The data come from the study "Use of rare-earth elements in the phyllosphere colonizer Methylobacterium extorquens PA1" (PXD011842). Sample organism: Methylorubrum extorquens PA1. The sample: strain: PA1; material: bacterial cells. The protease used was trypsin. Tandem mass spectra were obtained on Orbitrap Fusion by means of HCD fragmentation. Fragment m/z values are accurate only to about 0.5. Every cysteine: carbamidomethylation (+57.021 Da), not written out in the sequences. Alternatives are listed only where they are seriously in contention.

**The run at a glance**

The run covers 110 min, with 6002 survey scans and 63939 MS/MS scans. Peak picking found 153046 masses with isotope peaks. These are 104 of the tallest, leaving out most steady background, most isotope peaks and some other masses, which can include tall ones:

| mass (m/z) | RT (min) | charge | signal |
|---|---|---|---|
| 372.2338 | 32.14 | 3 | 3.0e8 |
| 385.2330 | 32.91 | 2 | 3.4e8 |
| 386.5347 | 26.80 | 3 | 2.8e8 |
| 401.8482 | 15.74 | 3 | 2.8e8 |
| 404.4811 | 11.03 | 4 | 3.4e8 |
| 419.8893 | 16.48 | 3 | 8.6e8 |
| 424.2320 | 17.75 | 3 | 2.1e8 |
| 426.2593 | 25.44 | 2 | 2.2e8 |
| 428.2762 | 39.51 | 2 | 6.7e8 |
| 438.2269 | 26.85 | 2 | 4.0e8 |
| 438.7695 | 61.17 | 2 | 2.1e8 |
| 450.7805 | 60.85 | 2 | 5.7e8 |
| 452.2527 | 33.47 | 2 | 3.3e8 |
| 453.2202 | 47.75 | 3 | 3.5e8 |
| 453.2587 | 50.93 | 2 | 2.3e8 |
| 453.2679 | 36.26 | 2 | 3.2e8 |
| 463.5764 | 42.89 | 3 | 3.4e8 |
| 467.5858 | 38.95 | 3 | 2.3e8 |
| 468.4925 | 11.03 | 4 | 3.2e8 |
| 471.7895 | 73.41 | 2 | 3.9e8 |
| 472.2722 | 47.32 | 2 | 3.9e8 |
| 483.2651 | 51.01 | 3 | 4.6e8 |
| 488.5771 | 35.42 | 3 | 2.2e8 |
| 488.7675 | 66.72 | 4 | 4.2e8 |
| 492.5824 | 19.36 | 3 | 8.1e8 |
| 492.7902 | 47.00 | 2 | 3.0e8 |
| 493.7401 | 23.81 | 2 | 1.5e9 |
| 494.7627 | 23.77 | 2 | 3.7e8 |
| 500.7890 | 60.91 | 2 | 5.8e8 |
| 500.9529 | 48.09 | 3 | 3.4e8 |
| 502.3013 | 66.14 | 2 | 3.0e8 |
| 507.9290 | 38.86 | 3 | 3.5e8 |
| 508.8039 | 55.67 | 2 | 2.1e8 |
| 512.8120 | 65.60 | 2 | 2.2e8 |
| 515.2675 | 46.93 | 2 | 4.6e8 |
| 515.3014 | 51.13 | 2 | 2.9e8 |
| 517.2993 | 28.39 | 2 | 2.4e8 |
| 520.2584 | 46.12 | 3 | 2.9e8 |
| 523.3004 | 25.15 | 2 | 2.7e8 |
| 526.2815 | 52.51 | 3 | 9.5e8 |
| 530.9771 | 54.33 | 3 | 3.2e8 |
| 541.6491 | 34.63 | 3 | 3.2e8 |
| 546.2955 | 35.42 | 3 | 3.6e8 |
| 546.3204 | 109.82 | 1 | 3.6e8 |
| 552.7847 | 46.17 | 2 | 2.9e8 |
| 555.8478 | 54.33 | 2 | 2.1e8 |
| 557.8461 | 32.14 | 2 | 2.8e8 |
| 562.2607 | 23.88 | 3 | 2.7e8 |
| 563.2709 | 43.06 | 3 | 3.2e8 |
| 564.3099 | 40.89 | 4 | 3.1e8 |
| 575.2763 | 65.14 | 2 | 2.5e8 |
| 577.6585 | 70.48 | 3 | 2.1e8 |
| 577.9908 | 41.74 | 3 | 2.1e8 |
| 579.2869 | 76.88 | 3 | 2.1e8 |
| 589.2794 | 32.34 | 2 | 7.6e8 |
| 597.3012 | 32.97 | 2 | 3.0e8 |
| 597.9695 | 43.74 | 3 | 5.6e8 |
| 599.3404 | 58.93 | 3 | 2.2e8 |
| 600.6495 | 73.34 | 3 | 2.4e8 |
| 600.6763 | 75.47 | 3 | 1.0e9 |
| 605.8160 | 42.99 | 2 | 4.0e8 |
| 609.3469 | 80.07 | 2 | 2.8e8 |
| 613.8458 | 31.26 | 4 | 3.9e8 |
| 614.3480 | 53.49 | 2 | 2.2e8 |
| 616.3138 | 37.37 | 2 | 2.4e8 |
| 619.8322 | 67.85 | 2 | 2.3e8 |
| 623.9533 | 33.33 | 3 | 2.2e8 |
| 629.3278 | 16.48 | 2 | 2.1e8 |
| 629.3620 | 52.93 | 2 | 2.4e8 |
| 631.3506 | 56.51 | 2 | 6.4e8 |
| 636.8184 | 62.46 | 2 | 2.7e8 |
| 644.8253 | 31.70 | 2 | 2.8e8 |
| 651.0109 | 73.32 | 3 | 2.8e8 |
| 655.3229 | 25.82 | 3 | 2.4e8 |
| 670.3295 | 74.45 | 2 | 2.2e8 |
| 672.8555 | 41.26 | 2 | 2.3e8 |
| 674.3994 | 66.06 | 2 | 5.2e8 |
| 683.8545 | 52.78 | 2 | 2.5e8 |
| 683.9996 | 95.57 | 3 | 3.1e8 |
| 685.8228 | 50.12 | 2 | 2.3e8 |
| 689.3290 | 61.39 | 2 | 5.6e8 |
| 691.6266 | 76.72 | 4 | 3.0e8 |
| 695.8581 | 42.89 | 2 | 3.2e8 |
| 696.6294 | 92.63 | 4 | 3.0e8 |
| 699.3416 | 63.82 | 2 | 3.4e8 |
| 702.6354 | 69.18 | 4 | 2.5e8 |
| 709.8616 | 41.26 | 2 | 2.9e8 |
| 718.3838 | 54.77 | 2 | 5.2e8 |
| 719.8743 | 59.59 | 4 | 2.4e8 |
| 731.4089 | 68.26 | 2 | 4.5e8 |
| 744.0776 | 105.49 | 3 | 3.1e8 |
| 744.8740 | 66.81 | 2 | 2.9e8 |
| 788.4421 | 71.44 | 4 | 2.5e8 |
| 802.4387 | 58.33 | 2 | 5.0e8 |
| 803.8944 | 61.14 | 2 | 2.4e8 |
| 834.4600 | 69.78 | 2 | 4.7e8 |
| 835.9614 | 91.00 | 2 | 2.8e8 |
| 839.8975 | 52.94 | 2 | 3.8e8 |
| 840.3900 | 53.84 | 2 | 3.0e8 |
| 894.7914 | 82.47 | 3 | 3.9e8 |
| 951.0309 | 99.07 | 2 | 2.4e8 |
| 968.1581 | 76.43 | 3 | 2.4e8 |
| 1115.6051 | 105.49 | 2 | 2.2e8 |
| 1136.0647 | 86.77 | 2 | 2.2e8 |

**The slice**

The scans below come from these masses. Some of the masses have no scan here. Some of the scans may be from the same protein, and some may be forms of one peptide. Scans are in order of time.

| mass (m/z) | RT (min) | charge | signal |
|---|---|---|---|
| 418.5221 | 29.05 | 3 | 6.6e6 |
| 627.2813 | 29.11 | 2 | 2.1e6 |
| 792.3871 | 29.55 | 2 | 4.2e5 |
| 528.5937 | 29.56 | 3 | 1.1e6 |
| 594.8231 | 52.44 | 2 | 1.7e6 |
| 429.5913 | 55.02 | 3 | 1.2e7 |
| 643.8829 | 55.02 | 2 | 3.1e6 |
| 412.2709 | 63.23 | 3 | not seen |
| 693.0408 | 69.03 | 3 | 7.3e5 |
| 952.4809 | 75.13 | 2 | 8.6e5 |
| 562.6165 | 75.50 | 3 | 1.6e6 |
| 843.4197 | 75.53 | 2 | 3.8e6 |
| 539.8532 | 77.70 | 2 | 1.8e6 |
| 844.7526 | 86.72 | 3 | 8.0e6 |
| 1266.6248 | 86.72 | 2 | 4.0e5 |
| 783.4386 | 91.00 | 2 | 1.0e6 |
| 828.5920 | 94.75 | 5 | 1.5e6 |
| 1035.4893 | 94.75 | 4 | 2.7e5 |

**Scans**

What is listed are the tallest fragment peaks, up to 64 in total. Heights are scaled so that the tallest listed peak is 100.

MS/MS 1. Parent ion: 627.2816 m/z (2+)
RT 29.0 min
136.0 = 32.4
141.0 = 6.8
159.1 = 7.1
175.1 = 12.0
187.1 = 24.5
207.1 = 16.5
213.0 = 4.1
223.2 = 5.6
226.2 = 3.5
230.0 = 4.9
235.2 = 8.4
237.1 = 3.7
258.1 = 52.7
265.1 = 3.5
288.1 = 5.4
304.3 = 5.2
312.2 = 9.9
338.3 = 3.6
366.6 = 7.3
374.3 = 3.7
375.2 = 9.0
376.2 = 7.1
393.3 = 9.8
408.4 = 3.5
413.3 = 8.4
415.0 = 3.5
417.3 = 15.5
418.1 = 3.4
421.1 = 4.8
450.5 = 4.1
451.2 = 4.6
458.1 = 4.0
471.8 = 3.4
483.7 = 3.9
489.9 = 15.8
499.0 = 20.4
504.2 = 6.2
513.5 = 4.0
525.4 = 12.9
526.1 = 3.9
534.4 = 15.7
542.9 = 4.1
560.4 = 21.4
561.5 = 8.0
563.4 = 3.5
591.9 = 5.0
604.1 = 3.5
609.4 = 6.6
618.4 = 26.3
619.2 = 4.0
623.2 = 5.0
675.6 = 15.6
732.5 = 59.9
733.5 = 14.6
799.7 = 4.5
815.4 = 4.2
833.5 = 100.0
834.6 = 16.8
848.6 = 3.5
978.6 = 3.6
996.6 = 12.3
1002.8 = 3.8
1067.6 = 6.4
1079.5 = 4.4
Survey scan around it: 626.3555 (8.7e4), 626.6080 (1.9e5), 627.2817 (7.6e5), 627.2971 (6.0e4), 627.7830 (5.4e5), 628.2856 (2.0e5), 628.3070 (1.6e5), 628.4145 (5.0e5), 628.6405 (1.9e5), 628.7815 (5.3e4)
Likeliest peptide: ADAYTGDFTHR (99%)
Source protein: Probable farnesyl diphosphate synthase (ispA, A0A2N9ARG6, Methylorubrum extorquens)
Identified fragments: 175.1 [y1], 312.2 [y2], 413.3 [y3], 560.4 [y4], 675.6 [y5], 338.3 [y5 2+], 732.5 [y6], 833.5 [y7], 417.3 [y7 2+], 996.6 [y8], 499.0 [y8 2+], 1067.6 [y9], 534.4 [y9 2+], 591.9 [y10 2+], 187.1 [b2], 258.1 [b3], 421.1 [b4], 1079.5 [b10], 815.4 [y7-H2O], 978.6 [y8-H2O], 489.9 [y8-H2O 2+], 525.4 [y9-H2O 2+], 504.2 [b5-H2O], 159.1 [a2], 393.3 [a4], 618.4 [p-H2O 2+], 136.0 [imm(Y)], 561.5 [y4 M+1], 733.5 [y6 M+1], 834.6 [y7 M+1]

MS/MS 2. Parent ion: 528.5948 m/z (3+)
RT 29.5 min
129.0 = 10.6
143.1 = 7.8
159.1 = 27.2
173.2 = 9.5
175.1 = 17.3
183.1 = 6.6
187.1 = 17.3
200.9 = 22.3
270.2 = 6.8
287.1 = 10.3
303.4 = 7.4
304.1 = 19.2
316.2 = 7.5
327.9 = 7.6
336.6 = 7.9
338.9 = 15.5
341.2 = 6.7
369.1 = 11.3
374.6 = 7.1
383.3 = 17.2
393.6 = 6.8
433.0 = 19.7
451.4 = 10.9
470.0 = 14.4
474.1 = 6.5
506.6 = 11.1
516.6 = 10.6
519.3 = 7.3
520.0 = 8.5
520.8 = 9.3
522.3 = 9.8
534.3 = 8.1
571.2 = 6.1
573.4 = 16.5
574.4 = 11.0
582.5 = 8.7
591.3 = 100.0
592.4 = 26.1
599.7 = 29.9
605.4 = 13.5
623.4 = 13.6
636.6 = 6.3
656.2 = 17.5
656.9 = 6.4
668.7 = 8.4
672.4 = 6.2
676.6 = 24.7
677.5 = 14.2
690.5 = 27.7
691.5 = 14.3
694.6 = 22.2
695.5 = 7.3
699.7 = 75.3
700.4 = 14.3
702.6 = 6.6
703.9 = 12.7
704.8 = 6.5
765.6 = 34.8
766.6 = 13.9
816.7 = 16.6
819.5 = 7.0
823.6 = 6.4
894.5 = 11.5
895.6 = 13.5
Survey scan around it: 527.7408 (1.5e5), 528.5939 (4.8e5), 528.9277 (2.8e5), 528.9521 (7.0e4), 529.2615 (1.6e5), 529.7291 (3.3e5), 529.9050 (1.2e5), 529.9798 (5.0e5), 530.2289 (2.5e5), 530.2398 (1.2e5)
Likeliest peptide: AHLEATAAEVGTEER (98%)
Source protein: M48 family metalloprotease (KEC54_07755, A0AAX3WM41, Methylorubrum extorquens)
Identified fragments: 175.1 [y1], 304.1 [y2], 534.3 [y4], 591.3 [y5], 690.5 [y6], 819.5 [y7], 451.4 [b4], 522.3 [b5], 623.4 [b6], 694.6 [b7], 765.6 [b8], 383.3 [b8 2+], 894.5 [b9], 573.4 [y5-H2O], 672.4 [y6-H2O], 605.4 [b6-H2O], 338.9 [b7-H2O 2+], 592.4 [y5 M+1], 691.5 [y6 M+1], 695.5 [b7 M+1], 766.6 [b8 M+1]

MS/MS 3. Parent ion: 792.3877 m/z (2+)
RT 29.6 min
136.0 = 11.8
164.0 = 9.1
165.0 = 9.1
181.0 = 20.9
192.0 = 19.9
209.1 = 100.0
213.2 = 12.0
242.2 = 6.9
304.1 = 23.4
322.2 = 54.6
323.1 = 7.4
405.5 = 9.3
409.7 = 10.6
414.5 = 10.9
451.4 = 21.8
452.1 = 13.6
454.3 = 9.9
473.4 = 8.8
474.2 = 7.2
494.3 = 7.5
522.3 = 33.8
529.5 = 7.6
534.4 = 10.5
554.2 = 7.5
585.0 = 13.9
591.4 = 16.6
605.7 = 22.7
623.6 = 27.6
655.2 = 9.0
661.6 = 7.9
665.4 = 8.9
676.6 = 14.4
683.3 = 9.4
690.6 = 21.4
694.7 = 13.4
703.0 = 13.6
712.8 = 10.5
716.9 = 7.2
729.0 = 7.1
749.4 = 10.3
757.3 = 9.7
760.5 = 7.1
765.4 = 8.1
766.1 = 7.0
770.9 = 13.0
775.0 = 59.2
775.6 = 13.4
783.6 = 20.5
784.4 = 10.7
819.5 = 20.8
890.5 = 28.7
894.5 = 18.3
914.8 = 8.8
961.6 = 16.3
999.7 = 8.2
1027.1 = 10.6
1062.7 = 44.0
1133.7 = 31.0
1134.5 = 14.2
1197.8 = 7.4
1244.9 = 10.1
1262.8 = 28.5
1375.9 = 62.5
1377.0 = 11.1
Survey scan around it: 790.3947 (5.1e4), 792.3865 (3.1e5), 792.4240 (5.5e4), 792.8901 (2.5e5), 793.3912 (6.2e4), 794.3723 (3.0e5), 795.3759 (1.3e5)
The same neutral mass as scan 2, at another charge and at about the same time. The peaks in common include scan 2's b6, b8, b9, y2, y4, y5, y6 and y7.
Likeliest peptide: AHLEATAAEVGTEER (99%)
Source protein: M48 family metalloprotease (KEC54_07755, A0AAX3WM41, Methylorubrum extorquens)
Identified fragments: 304.1 [y2], 534.4 [y4], 591.4 [y5], 690.6 [y6], 819.5 [y7], 890.5 [y8], 961.6 [y9], 1062.7 [y10], 1133.7 [y11], 1375.9 [y13], 757.3 [y14 2+], 209.1 [b2], 322.2 [b3], 451.4 [b4], 522.3 [b5], 623.6 [b6], 765.4 [b8], 894.5 [b9], 676.6 [b7-H2O], 181.0 [a2], 494.3 [a5], 1262.8 [y12 or b13-H2O], 783.6 [p-H2O 2+], 1134.5 [y11 M+1], 1377.0 [y13 M+1]

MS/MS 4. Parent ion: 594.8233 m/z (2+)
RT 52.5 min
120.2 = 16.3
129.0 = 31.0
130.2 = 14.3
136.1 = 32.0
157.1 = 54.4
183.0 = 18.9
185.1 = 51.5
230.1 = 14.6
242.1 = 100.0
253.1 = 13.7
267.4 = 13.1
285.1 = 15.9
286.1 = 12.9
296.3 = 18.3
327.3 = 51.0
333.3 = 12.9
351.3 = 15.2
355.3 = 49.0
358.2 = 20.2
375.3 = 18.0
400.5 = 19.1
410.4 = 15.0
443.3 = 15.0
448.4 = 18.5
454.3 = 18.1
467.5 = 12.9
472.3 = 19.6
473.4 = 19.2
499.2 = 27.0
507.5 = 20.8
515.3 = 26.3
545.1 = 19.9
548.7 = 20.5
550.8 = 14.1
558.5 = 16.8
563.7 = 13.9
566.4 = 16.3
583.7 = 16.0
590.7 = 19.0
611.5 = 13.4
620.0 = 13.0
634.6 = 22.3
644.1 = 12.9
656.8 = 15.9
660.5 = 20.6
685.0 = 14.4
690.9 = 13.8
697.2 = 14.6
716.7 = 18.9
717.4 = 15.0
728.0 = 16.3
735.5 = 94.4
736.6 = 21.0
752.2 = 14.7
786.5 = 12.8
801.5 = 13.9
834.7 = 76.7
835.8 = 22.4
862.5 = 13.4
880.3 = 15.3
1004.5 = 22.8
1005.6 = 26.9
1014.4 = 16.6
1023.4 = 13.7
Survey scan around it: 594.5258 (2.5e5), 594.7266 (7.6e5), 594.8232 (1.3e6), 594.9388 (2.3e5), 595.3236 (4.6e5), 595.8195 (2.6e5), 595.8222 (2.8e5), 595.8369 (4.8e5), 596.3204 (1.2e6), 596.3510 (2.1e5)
Likeliest peptide: LAGLVTQMEAR (99%)
Source protein: M48 family metalloprotease (KEC54_07755, A0AAX3WM41, Methylorubrum extorquens)
Identified fragments: 375.3 [y3], 634.6 [y5], 735.5 [y6], 834.7 [y7], 1004.5 [y9], 185.1 [b2], 242.1 [b3], 355.3 [b4], 454.3 [b5], 358.2 [y3-NH3], 717.4 [y6-H2O], 327.3 [a4], 157.1 [a2 or y1-H2O], 736.6 [y6 M+1], 835.8 [y7 M+1]

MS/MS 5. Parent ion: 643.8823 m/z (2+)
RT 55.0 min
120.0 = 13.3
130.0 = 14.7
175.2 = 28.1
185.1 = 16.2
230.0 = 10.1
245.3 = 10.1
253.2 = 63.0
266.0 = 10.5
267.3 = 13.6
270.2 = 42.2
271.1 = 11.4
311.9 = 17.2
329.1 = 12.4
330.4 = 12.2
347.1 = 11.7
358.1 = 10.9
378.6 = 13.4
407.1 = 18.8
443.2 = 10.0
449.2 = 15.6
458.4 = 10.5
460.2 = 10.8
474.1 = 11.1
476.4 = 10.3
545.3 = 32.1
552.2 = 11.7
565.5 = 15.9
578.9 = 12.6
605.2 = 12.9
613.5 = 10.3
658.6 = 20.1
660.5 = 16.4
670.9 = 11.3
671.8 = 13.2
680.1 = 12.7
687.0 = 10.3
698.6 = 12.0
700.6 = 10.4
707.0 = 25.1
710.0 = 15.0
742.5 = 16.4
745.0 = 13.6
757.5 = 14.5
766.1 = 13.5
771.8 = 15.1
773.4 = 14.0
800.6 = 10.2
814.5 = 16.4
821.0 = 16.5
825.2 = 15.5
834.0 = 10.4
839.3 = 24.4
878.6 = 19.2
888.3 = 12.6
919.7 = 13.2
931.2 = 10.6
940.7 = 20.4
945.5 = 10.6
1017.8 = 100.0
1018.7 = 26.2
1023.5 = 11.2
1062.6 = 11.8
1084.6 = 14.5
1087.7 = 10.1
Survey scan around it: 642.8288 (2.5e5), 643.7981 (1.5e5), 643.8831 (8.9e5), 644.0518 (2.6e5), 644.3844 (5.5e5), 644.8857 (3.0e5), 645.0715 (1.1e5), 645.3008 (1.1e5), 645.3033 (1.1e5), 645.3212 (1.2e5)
Likeliest peptide: LRPFLAIETAR (99%)
Source protein: Probable farnesyl diphosphate synthase (ispA, A0A2N9ARG6, Methylorubrum extorquens)
Identified fragments: 175.2 [y1], 347.1 [y3], 476.4 [y4], 660.5 [y6], 773.4 [y7], 1017.8 [y9], 270.2 [b2], 698.6 [b6], 940.7 [b8], 253.2 [b2-NH3], 120.0 [imm(F)], 1018.7 [y9 M+1]

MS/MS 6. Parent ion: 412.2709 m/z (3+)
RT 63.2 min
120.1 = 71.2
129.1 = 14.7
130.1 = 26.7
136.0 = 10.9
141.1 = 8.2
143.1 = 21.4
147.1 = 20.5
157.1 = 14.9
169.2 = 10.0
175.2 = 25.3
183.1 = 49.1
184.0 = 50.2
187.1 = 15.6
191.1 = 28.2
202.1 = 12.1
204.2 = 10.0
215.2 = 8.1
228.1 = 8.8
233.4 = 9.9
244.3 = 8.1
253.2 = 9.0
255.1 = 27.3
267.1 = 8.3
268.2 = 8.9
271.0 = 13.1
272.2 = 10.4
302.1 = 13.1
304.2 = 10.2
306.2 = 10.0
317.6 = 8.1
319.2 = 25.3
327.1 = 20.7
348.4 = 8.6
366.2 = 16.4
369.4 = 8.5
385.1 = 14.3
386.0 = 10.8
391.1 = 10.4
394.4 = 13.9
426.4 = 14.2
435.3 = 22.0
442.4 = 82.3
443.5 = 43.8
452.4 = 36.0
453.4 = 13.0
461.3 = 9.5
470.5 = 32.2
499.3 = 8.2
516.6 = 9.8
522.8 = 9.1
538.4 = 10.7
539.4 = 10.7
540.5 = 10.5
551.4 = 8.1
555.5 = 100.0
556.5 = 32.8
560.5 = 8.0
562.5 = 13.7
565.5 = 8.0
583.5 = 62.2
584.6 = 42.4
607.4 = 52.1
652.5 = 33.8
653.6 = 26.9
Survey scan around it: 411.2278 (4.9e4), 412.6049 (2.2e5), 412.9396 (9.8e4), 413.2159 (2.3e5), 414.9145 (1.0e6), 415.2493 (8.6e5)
Likeliest peptide: RIVTLPIGLPR (99%)
Source protein: M48 family metalloprotease (KEC54_07755, A0AAX3WM41, Methylorubrum extorquens)
Identified fragments: 175.2 [y1], 442.4 [y4], 555.5 [y5], 652.5 [y6], 369.4 [b3], 470.5 [b4], 583.5 [b5], 565.5 [b5-H2O], 556.5 [y5 M+1]

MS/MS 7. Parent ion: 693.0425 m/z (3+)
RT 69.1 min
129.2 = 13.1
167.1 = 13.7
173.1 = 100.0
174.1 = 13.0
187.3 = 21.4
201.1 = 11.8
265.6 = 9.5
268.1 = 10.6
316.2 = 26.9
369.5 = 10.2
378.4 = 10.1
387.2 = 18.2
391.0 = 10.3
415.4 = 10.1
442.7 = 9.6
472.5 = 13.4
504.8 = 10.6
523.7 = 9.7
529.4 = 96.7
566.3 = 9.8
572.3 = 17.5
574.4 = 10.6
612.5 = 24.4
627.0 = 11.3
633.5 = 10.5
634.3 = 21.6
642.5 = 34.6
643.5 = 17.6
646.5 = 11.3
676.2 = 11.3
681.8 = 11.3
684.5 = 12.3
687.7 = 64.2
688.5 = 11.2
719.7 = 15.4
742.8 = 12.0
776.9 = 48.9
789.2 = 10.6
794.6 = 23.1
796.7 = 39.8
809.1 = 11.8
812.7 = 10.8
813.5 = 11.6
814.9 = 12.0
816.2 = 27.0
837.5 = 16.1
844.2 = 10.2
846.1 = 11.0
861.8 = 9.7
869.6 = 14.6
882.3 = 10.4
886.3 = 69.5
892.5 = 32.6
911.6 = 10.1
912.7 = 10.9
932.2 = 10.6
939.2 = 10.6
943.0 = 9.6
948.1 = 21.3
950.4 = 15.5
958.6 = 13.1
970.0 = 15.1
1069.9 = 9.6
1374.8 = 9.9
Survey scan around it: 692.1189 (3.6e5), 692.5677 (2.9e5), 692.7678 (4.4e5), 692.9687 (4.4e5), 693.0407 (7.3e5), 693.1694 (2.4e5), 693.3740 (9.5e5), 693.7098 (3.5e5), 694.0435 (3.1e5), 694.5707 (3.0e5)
Likeliest peptide: SLDAVAEGHQGSLGLLGPSLR (99%)
Source protein: M48 family metalloprotease (KEC54_07755, A0AAX3WM41, Methylorubrum extorquens)
Identified fragments: 472.5 [y4], 529.4 [y5], 642.5 [y6], 378.4 [y7 2+], 812.7 [y8], 1069.9 [y11], 796.7 [y16 2+], 846.1 [y17 2+], 939.2 [y19 2+], 201.1 [b2], 316.2 [b3], 387.2 [b4], 504.8 [b10 2+], 633.5 [b13 2+], 173.1 [a2], 794.6 [y8-H2O or b17-H2O 2+], 643.5 [y6 M+1]

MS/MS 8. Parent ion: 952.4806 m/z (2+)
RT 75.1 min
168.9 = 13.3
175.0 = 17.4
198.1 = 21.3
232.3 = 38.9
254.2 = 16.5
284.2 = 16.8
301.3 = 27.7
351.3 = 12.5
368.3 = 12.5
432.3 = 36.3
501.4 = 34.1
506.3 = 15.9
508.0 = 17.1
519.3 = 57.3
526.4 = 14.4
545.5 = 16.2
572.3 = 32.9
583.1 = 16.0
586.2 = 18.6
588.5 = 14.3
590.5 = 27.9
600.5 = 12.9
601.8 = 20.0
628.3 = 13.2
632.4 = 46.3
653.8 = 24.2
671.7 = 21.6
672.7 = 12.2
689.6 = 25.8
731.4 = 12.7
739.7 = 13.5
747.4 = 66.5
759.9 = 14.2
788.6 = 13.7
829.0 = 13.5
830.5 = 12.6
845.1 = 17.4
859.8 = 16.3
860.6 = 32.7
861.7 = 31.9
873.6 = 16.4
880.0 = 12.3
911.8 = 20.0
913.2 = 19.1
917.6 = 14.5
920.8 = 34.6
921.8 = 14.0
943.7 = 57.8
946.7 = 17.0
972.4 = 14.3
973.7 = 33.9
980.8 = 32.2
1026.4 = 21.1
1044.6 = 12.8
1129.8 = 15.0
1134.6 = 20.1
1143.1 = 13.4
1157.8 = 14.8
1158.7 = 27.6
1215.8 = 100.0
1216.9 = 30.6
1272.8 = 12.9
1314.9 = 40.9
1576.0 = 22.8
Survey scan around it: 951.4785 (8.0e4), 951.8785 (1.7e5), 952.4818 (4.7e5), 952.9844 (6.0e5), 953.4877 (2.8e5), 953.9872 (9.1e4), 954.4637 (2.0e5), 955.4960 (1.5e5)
Likeliest peptide: ASGLGGM[Oxidation]VGGQLLDLSAEGR (99%)
Source protein: Probable farnesyl diphosphate synthase (ispA, A0A2N9ARG6, Methylorubrum extorquens)
Identified fragments: 175.0 [y1], 232.3 [y2], 432.3 [y4], 519.3 [y5], 632.4 [y6], 747.4 [y7], 860.6 [y8], 973.7 [y9], 1158.7 [y11], 1215.8 [y12], 1314.9 [y13], 1576.0 [y16], 788.6 [y16 2+], 845.1 [y17 2+], 873.6 [y18 2+], 590.5 [b7], 689.6 [b8], 1044.6 [b12], 1157.8 [b13], 1272.8 [b14], 501.4 [y5-H2O], 198.1 [b3-H2O], 368.3 [b5-H2O], 572.3 [b7-H2O], 301.3 [a4], 943.7 [p-H2O 2+], 1216.9 [y12 M+1]

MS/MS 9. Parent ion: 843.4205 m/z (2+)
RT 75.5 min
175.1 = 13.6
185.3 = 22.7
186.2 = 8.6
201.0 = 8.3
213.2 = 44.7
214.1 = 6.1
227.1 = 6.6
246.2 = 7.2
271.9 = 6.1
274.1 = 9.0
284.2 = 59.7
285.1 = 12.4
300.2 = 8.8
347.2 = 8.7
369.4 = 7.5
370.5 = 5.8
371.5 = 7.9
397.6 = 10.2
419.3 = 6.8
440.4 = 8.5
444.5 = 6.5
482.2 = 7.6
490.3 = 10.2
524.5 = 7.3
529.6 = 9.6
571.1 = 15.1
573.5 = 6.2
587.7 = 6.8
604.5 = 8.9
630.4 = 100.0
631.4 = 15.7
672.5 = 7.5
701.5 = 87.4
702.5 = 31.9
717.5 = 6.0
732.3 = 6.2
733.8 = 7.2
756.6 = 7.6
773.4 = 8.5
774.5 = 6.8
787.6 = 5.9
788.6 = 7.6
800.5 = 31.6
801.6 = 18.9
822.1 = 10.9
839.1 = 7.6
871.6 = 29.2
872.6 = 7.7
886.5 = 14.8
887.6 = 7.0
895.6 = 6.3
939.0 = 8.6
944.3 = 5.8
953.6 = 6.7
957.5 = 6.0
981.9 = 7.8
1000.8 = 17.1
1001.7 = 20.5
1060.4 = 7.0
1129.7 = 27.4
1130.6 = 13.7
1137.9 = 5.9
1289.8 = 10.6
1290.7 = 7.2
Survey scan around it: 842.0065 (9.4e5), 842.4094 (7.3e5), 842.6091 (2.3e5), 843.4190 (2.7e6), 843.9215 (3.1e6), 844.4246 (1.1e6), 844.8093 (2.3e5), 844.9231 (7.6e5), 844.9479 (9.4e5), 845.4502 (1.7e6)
Likeliest peptide: LVALCEEAVAPWGDR (99%)
Source protein: Probable farnesyl diphosphate synthase (ispA, A0A2N9ARG6, Methylorubrum extorquens)
Identified fragments: 175.1 [y1], 347.2 [y3], 630.4 [y5], 701.5 [y6], 800.5 [y7], 871.6 [y8], 1000.8 [y9], 1129.7 [y10], 1289.8 [y11], 213.2 [b2], 284.2 [b3], 397.6 [b4], 886.5 [b8], 185.3 [a2], 369.4 [a4], 529.6 [a5], 631.4 [y5 M+1], 702.5 [y6 M+1], 801.6 [y7 M+1], 872.6 [y8 M+1], 887.6 [b8 M+1], 1130.6 [y10 M+1], 1290.7 [y11 M+1]

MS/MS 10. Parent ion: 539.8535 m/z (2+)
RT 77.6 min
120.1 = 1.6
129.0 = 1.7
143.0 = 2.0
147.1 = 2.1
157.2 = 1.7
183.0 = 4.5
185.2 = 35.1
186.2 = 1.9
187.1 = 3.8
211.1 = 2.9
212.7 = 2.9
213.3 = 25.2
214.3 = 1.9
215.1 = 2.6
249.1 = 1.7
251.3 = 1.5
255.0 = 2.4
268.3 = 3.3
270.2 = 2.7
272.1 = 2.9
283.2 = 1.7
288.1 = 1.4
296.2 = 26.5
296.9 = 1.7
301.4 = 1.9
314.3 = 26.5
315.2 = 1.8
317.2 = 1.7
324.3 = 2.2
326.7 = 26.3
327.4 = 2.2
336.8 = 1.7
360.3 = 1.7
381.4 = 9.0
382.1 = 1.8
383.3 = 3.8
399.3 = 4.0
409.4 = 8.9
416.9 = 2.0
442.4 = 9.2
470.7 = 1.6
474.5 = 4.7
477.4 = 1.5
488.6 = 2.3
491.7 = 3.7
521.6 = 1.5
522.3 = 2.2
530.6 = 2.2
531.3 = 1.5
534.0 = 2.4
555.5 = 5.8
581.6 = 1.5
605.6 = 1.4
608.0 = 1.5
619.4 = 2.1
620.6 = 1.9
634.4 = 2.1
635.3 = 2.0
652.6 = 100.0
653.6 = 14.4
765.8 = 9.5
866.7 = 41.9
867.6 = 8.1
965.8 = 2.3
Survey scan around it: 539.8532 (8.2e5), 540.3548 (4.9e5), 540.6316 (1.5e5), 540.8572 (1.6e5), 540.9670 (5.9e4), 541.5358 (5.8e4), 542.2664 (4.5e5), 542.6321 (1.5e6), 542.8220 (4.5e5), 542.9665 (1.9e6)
Against scan 6, the neutral mass is about 156.10 Da lighter. The peaks in common include that scan's y4, y5 and y6. Shifted by that mass: that scan's b3 to 213.3 (b2 here), b4 to 314.3 (b3 here).
Likeliest peptide: IVTLPIGLPR (99%)
Source protein: M48 family metalloprotease (KEC54_07755, A0AAX3WM41, Methylorubrum extorquens)
Identified fragments: 442.4 [y4], 555.5 [y5], 652.6 [y6], 326.7 [y6 2+], 765.8 [y7], 383.3 [y7 2+], 866.7 [y8], 965.8 [y9], 213.3 [b2], 314.3 [b3], 296.2 [b3-H2O], 409.4 [b4-H2O], 185.2 [a2], 653.6 [y6 M+1], 867.6 [y8 M+1]

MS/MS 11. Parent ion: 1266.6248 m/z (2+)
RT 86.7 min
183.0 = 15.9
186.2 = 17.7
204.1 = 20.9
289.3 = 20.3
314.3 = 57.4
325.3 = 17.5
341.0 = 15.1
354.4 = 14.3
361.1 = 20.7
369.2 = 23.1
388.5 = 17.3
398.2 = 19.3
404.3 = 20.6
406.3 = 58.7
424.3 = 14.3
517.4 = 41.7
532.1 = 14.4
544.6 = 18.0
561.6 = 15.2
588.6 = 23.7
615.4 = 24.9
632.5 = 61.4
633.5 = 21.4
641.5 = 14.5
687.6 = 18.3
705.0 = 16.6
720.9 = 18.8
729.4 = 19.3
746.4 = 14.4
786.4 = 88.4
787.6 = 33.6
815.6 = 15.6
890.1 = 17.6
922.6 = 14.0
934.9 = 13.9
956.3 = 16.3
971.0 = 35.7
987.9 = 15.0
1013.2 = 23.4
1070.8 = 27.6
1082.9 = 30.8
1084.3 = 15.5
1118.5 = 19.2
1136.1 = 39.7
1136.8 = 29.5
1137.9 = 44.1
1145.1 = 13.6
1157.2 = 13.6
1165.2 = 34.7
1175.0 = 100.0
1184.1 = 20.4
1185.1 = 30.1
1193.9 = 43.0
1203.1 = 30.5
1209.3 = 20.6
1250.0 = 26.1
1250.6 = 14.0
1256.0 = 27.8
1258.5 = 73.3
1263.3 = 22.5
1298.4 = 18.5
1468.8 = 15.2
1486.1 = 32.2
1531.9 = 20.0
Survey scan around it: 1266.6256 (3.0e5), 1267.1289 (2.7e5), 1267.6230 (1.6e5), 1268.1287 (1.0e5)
Likeliest peptide: ALGQAFQVADDILDREASPEAMGK (90%)
Source protein: Probable farnesyl diphosphate synthase (ispA, A0A2N9ARG6, Methylorubrum extorquens)
Identified fragments: 204.1 [y2], 406.3 [y4], 632.5 [y6], 1531.9 [y14], 1175.0 [y22 2+], 588.6 [b6], 815.6 [b8], 1165.2 [b22 2+], 1193.9 [b23 2+], 186.2 [y2-H2O], 388.5 [y4-H2O], 615.4 [y6-NH3], 424.3 [b5-NH3], 633.5 [y6 M+1]

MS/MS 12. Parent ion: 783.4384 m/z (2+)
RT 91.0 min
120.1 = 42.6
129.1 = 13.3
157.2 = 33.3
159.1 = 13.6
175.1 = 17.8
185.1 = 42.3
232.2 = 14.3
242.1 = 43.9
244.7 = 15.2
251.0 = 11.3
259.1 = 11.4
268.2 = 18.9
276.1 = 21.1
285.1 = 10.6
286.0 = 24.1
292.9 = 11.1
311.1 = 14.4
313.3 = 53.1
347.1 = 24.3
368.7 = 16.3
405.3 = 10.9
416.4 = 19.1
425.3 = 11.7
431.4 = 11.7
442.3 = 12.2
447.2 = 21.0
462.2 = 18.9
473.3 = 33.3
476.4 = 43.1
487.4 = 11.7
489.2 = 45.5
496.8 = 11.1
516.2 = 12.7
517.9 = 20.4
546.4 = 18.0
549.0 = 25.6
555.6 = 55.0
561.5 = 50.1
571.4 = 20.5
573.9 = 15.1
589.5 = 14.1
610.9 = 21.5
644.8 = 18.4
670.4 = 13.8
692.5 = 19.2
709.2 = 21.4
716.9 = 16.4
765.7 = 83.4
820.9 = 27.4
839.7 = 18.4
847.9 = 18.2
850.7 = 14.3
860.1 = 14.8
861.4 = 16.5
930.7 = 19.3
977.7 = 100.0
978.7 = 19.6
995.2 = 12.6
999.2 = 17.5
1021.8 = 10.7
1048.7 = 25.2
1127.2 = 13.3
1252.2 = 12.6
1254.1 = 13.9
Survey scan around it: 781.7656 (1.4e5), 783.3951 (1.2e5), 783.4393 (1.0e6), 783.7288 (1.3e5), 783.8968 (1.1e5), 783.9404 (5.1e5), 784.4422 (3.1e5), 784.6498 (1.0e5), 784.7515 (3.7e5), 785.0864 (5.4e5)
Likeliest peptide: ALGAFEPDPLPIIGR (99%)
Source protein: M48 family metalloprotease (KEC54_07755, A0AAX3WM41, Methylorubrum extorquens)
Identified fragments: 175.1 [y1], 232.2 [y2], 555.6 [y5], 765.7 [y7], 977.7 [y9], 489.2 [y9 2+], 185.1 [b2], 242.1 [b3], 313.3 [b4], 589.5 [b6], 442.3 [b5-H2O], 571.4 [b6-H2O], 157.2 [a2], 561.5 [a6], 120.1 [imm(F)], 978.7 [y9 M+1]

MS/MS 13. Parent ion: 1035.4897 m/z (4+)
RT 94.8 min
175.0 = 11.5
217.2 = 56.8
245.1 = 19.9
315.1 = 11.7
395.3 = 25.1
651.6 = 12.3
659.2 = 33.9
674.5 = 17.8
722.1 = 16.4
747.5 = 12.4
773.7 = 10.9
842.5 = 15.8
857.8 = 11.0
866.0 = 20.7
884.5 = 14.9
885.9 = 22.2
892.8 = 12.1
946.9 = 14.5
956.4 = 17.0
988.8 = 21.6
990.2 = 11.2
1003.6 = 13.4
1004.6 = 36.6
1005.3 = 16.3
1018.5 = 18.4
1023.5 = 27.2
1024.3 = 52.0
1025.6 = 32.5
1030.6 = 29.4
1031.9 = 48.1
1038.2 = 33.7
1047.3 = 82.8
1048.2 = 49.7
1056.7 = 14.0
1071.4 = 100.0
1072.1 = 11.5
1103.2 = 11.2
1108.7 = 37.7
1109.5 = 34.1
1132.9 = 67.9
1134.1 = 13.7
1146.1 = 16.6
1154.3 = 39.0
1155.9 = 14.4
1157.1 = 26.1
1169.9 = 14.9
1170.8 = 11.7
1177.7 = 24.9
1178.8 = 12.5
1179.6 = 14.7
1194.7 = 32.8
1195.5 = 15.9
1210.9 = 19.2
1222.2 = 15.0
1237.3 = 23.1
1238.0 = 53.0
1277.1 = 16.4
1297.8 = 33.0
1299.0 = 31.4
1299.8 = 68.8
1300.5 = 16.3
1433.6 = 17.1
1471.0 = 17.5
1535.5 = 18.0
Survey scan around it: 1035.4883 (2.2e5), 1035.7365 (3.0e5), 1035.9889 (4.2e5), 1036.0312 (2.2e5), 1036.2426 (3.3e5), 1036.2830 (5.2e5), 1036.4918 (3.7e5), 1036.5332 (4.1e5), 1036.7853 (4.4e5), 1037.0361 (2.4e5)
Likeliest peptide: MLGGAEDAALAAGAGVELVHCYSLVHDDLPAMDDDDLRR (90%)
Source protein: Probable farnesyl diphosphate synthase (ispA, A0A2N9ARG6, Methylorubrum extorquens)
Identified fragments: 175.0 [y1], 395.3 [y6 2+], 659.2 [y11 2+], 1222.2 [y20 2+], 885.9 [y22 3+], 1471.0 [y25 2+], 1004.6 [y26 3+], 1023.5 [y27 3+], 1047.3 [y28 3+], 1108.7 [y30 3+], 1237.3 [y34 3+], 245.1 [b2], 1071.4 [b12], 1018.5 [y8-NH3], 988.8 [b21-H2O 2+], 217.2 [a2], 674.5 [y5 or b7], 1155.9 [y32 3+ or b34 3+]

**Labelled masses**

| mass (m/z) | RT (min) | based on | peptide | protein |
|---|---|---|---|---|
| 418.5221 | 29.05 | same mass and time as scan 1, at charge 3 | ADAYTGDFTHR | ispA |
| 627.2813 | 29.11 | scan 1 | ADAYTGDFTHR | ispA |
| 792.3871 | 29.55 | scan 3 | AHLEATAAEVGTEER | M48 family metalloprotease (A0AAX3WM41) |
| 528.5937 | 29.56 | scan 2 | AHLEATAAEVGTEER | M48 family metalloprotease (A0AAX3WM41) |
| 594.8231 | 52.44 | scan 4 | LAGLVTQMEAR | M48 family metalloprotease (A0AAX3WM41) |
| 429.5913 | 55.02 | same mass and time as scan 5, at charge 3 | LRPFLAIETAR | ispA |
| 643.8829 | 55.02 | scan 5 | LRPFLAIETAR | ispA |
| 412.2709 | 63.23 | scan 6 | RIVTLPIGLPR | M48 family metalloprotease (A0AAX3WM41) |
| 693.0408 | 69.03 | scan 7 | SLDAVAEGHQGSLGLLGPSLR | M48 family metalloprotease (A0AAX3WM41) |
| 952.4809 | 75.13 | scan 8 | ASGLGGM[Oxidation]VGGQLLDLSAEGR | ispA |
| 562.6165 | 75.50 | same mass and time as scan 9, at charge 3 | LVALCEEAVAPWGDR | ispA |
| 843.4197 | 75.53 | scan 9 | LVALCEEAVAPWGDR | ispA |
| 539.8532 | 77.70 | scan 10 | IVTLPIGLPR | M48 family metalloprotease (A0AAX3WM41) |
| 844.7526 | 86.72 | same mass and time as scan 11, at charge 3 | ALGQAFQVADDILDREASPEAMGK | ispA |
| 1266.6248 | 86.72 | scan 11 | ALGQAFQVADDILDREASPEAMGK | ispA |
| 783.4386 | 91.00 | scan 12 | ALGAFEPDPLPIIGR | M48 family metalloprotease (A0AAX3WM41) |
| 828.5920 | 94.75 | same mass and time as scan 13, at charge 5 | MLGGAEDAALAAGAGVELVHCYSLVHDDLPAMDDDDLRR | ispA |
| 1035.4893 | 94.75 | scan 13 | MLGGAEDAALAAGAGVELVHCYSLVHDDLPAMDDDDLRR | ispA |

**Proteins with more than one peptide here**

- Scans 1, 5, 8, 9, 11 and 13: 6 peptides of Probable farnesyl diphosphate synthase (ispA, A0A2N9ARG6, Methylorubrum extorquens). These scans cover residues 13-23, 69-118, 169-188, 238-261 and 290-304 of its 320 residues.
- Scans 2, 3, 4, 6, 7, 10 and 12: 6 peptides of M48 family metalloprotease (KEC54_07755, A0AAX3WM41, Methylorubrum extorquens). These scans cover residues 32-42, 201-215, 320-340, 505-519 and 651-661 of its 705 residues.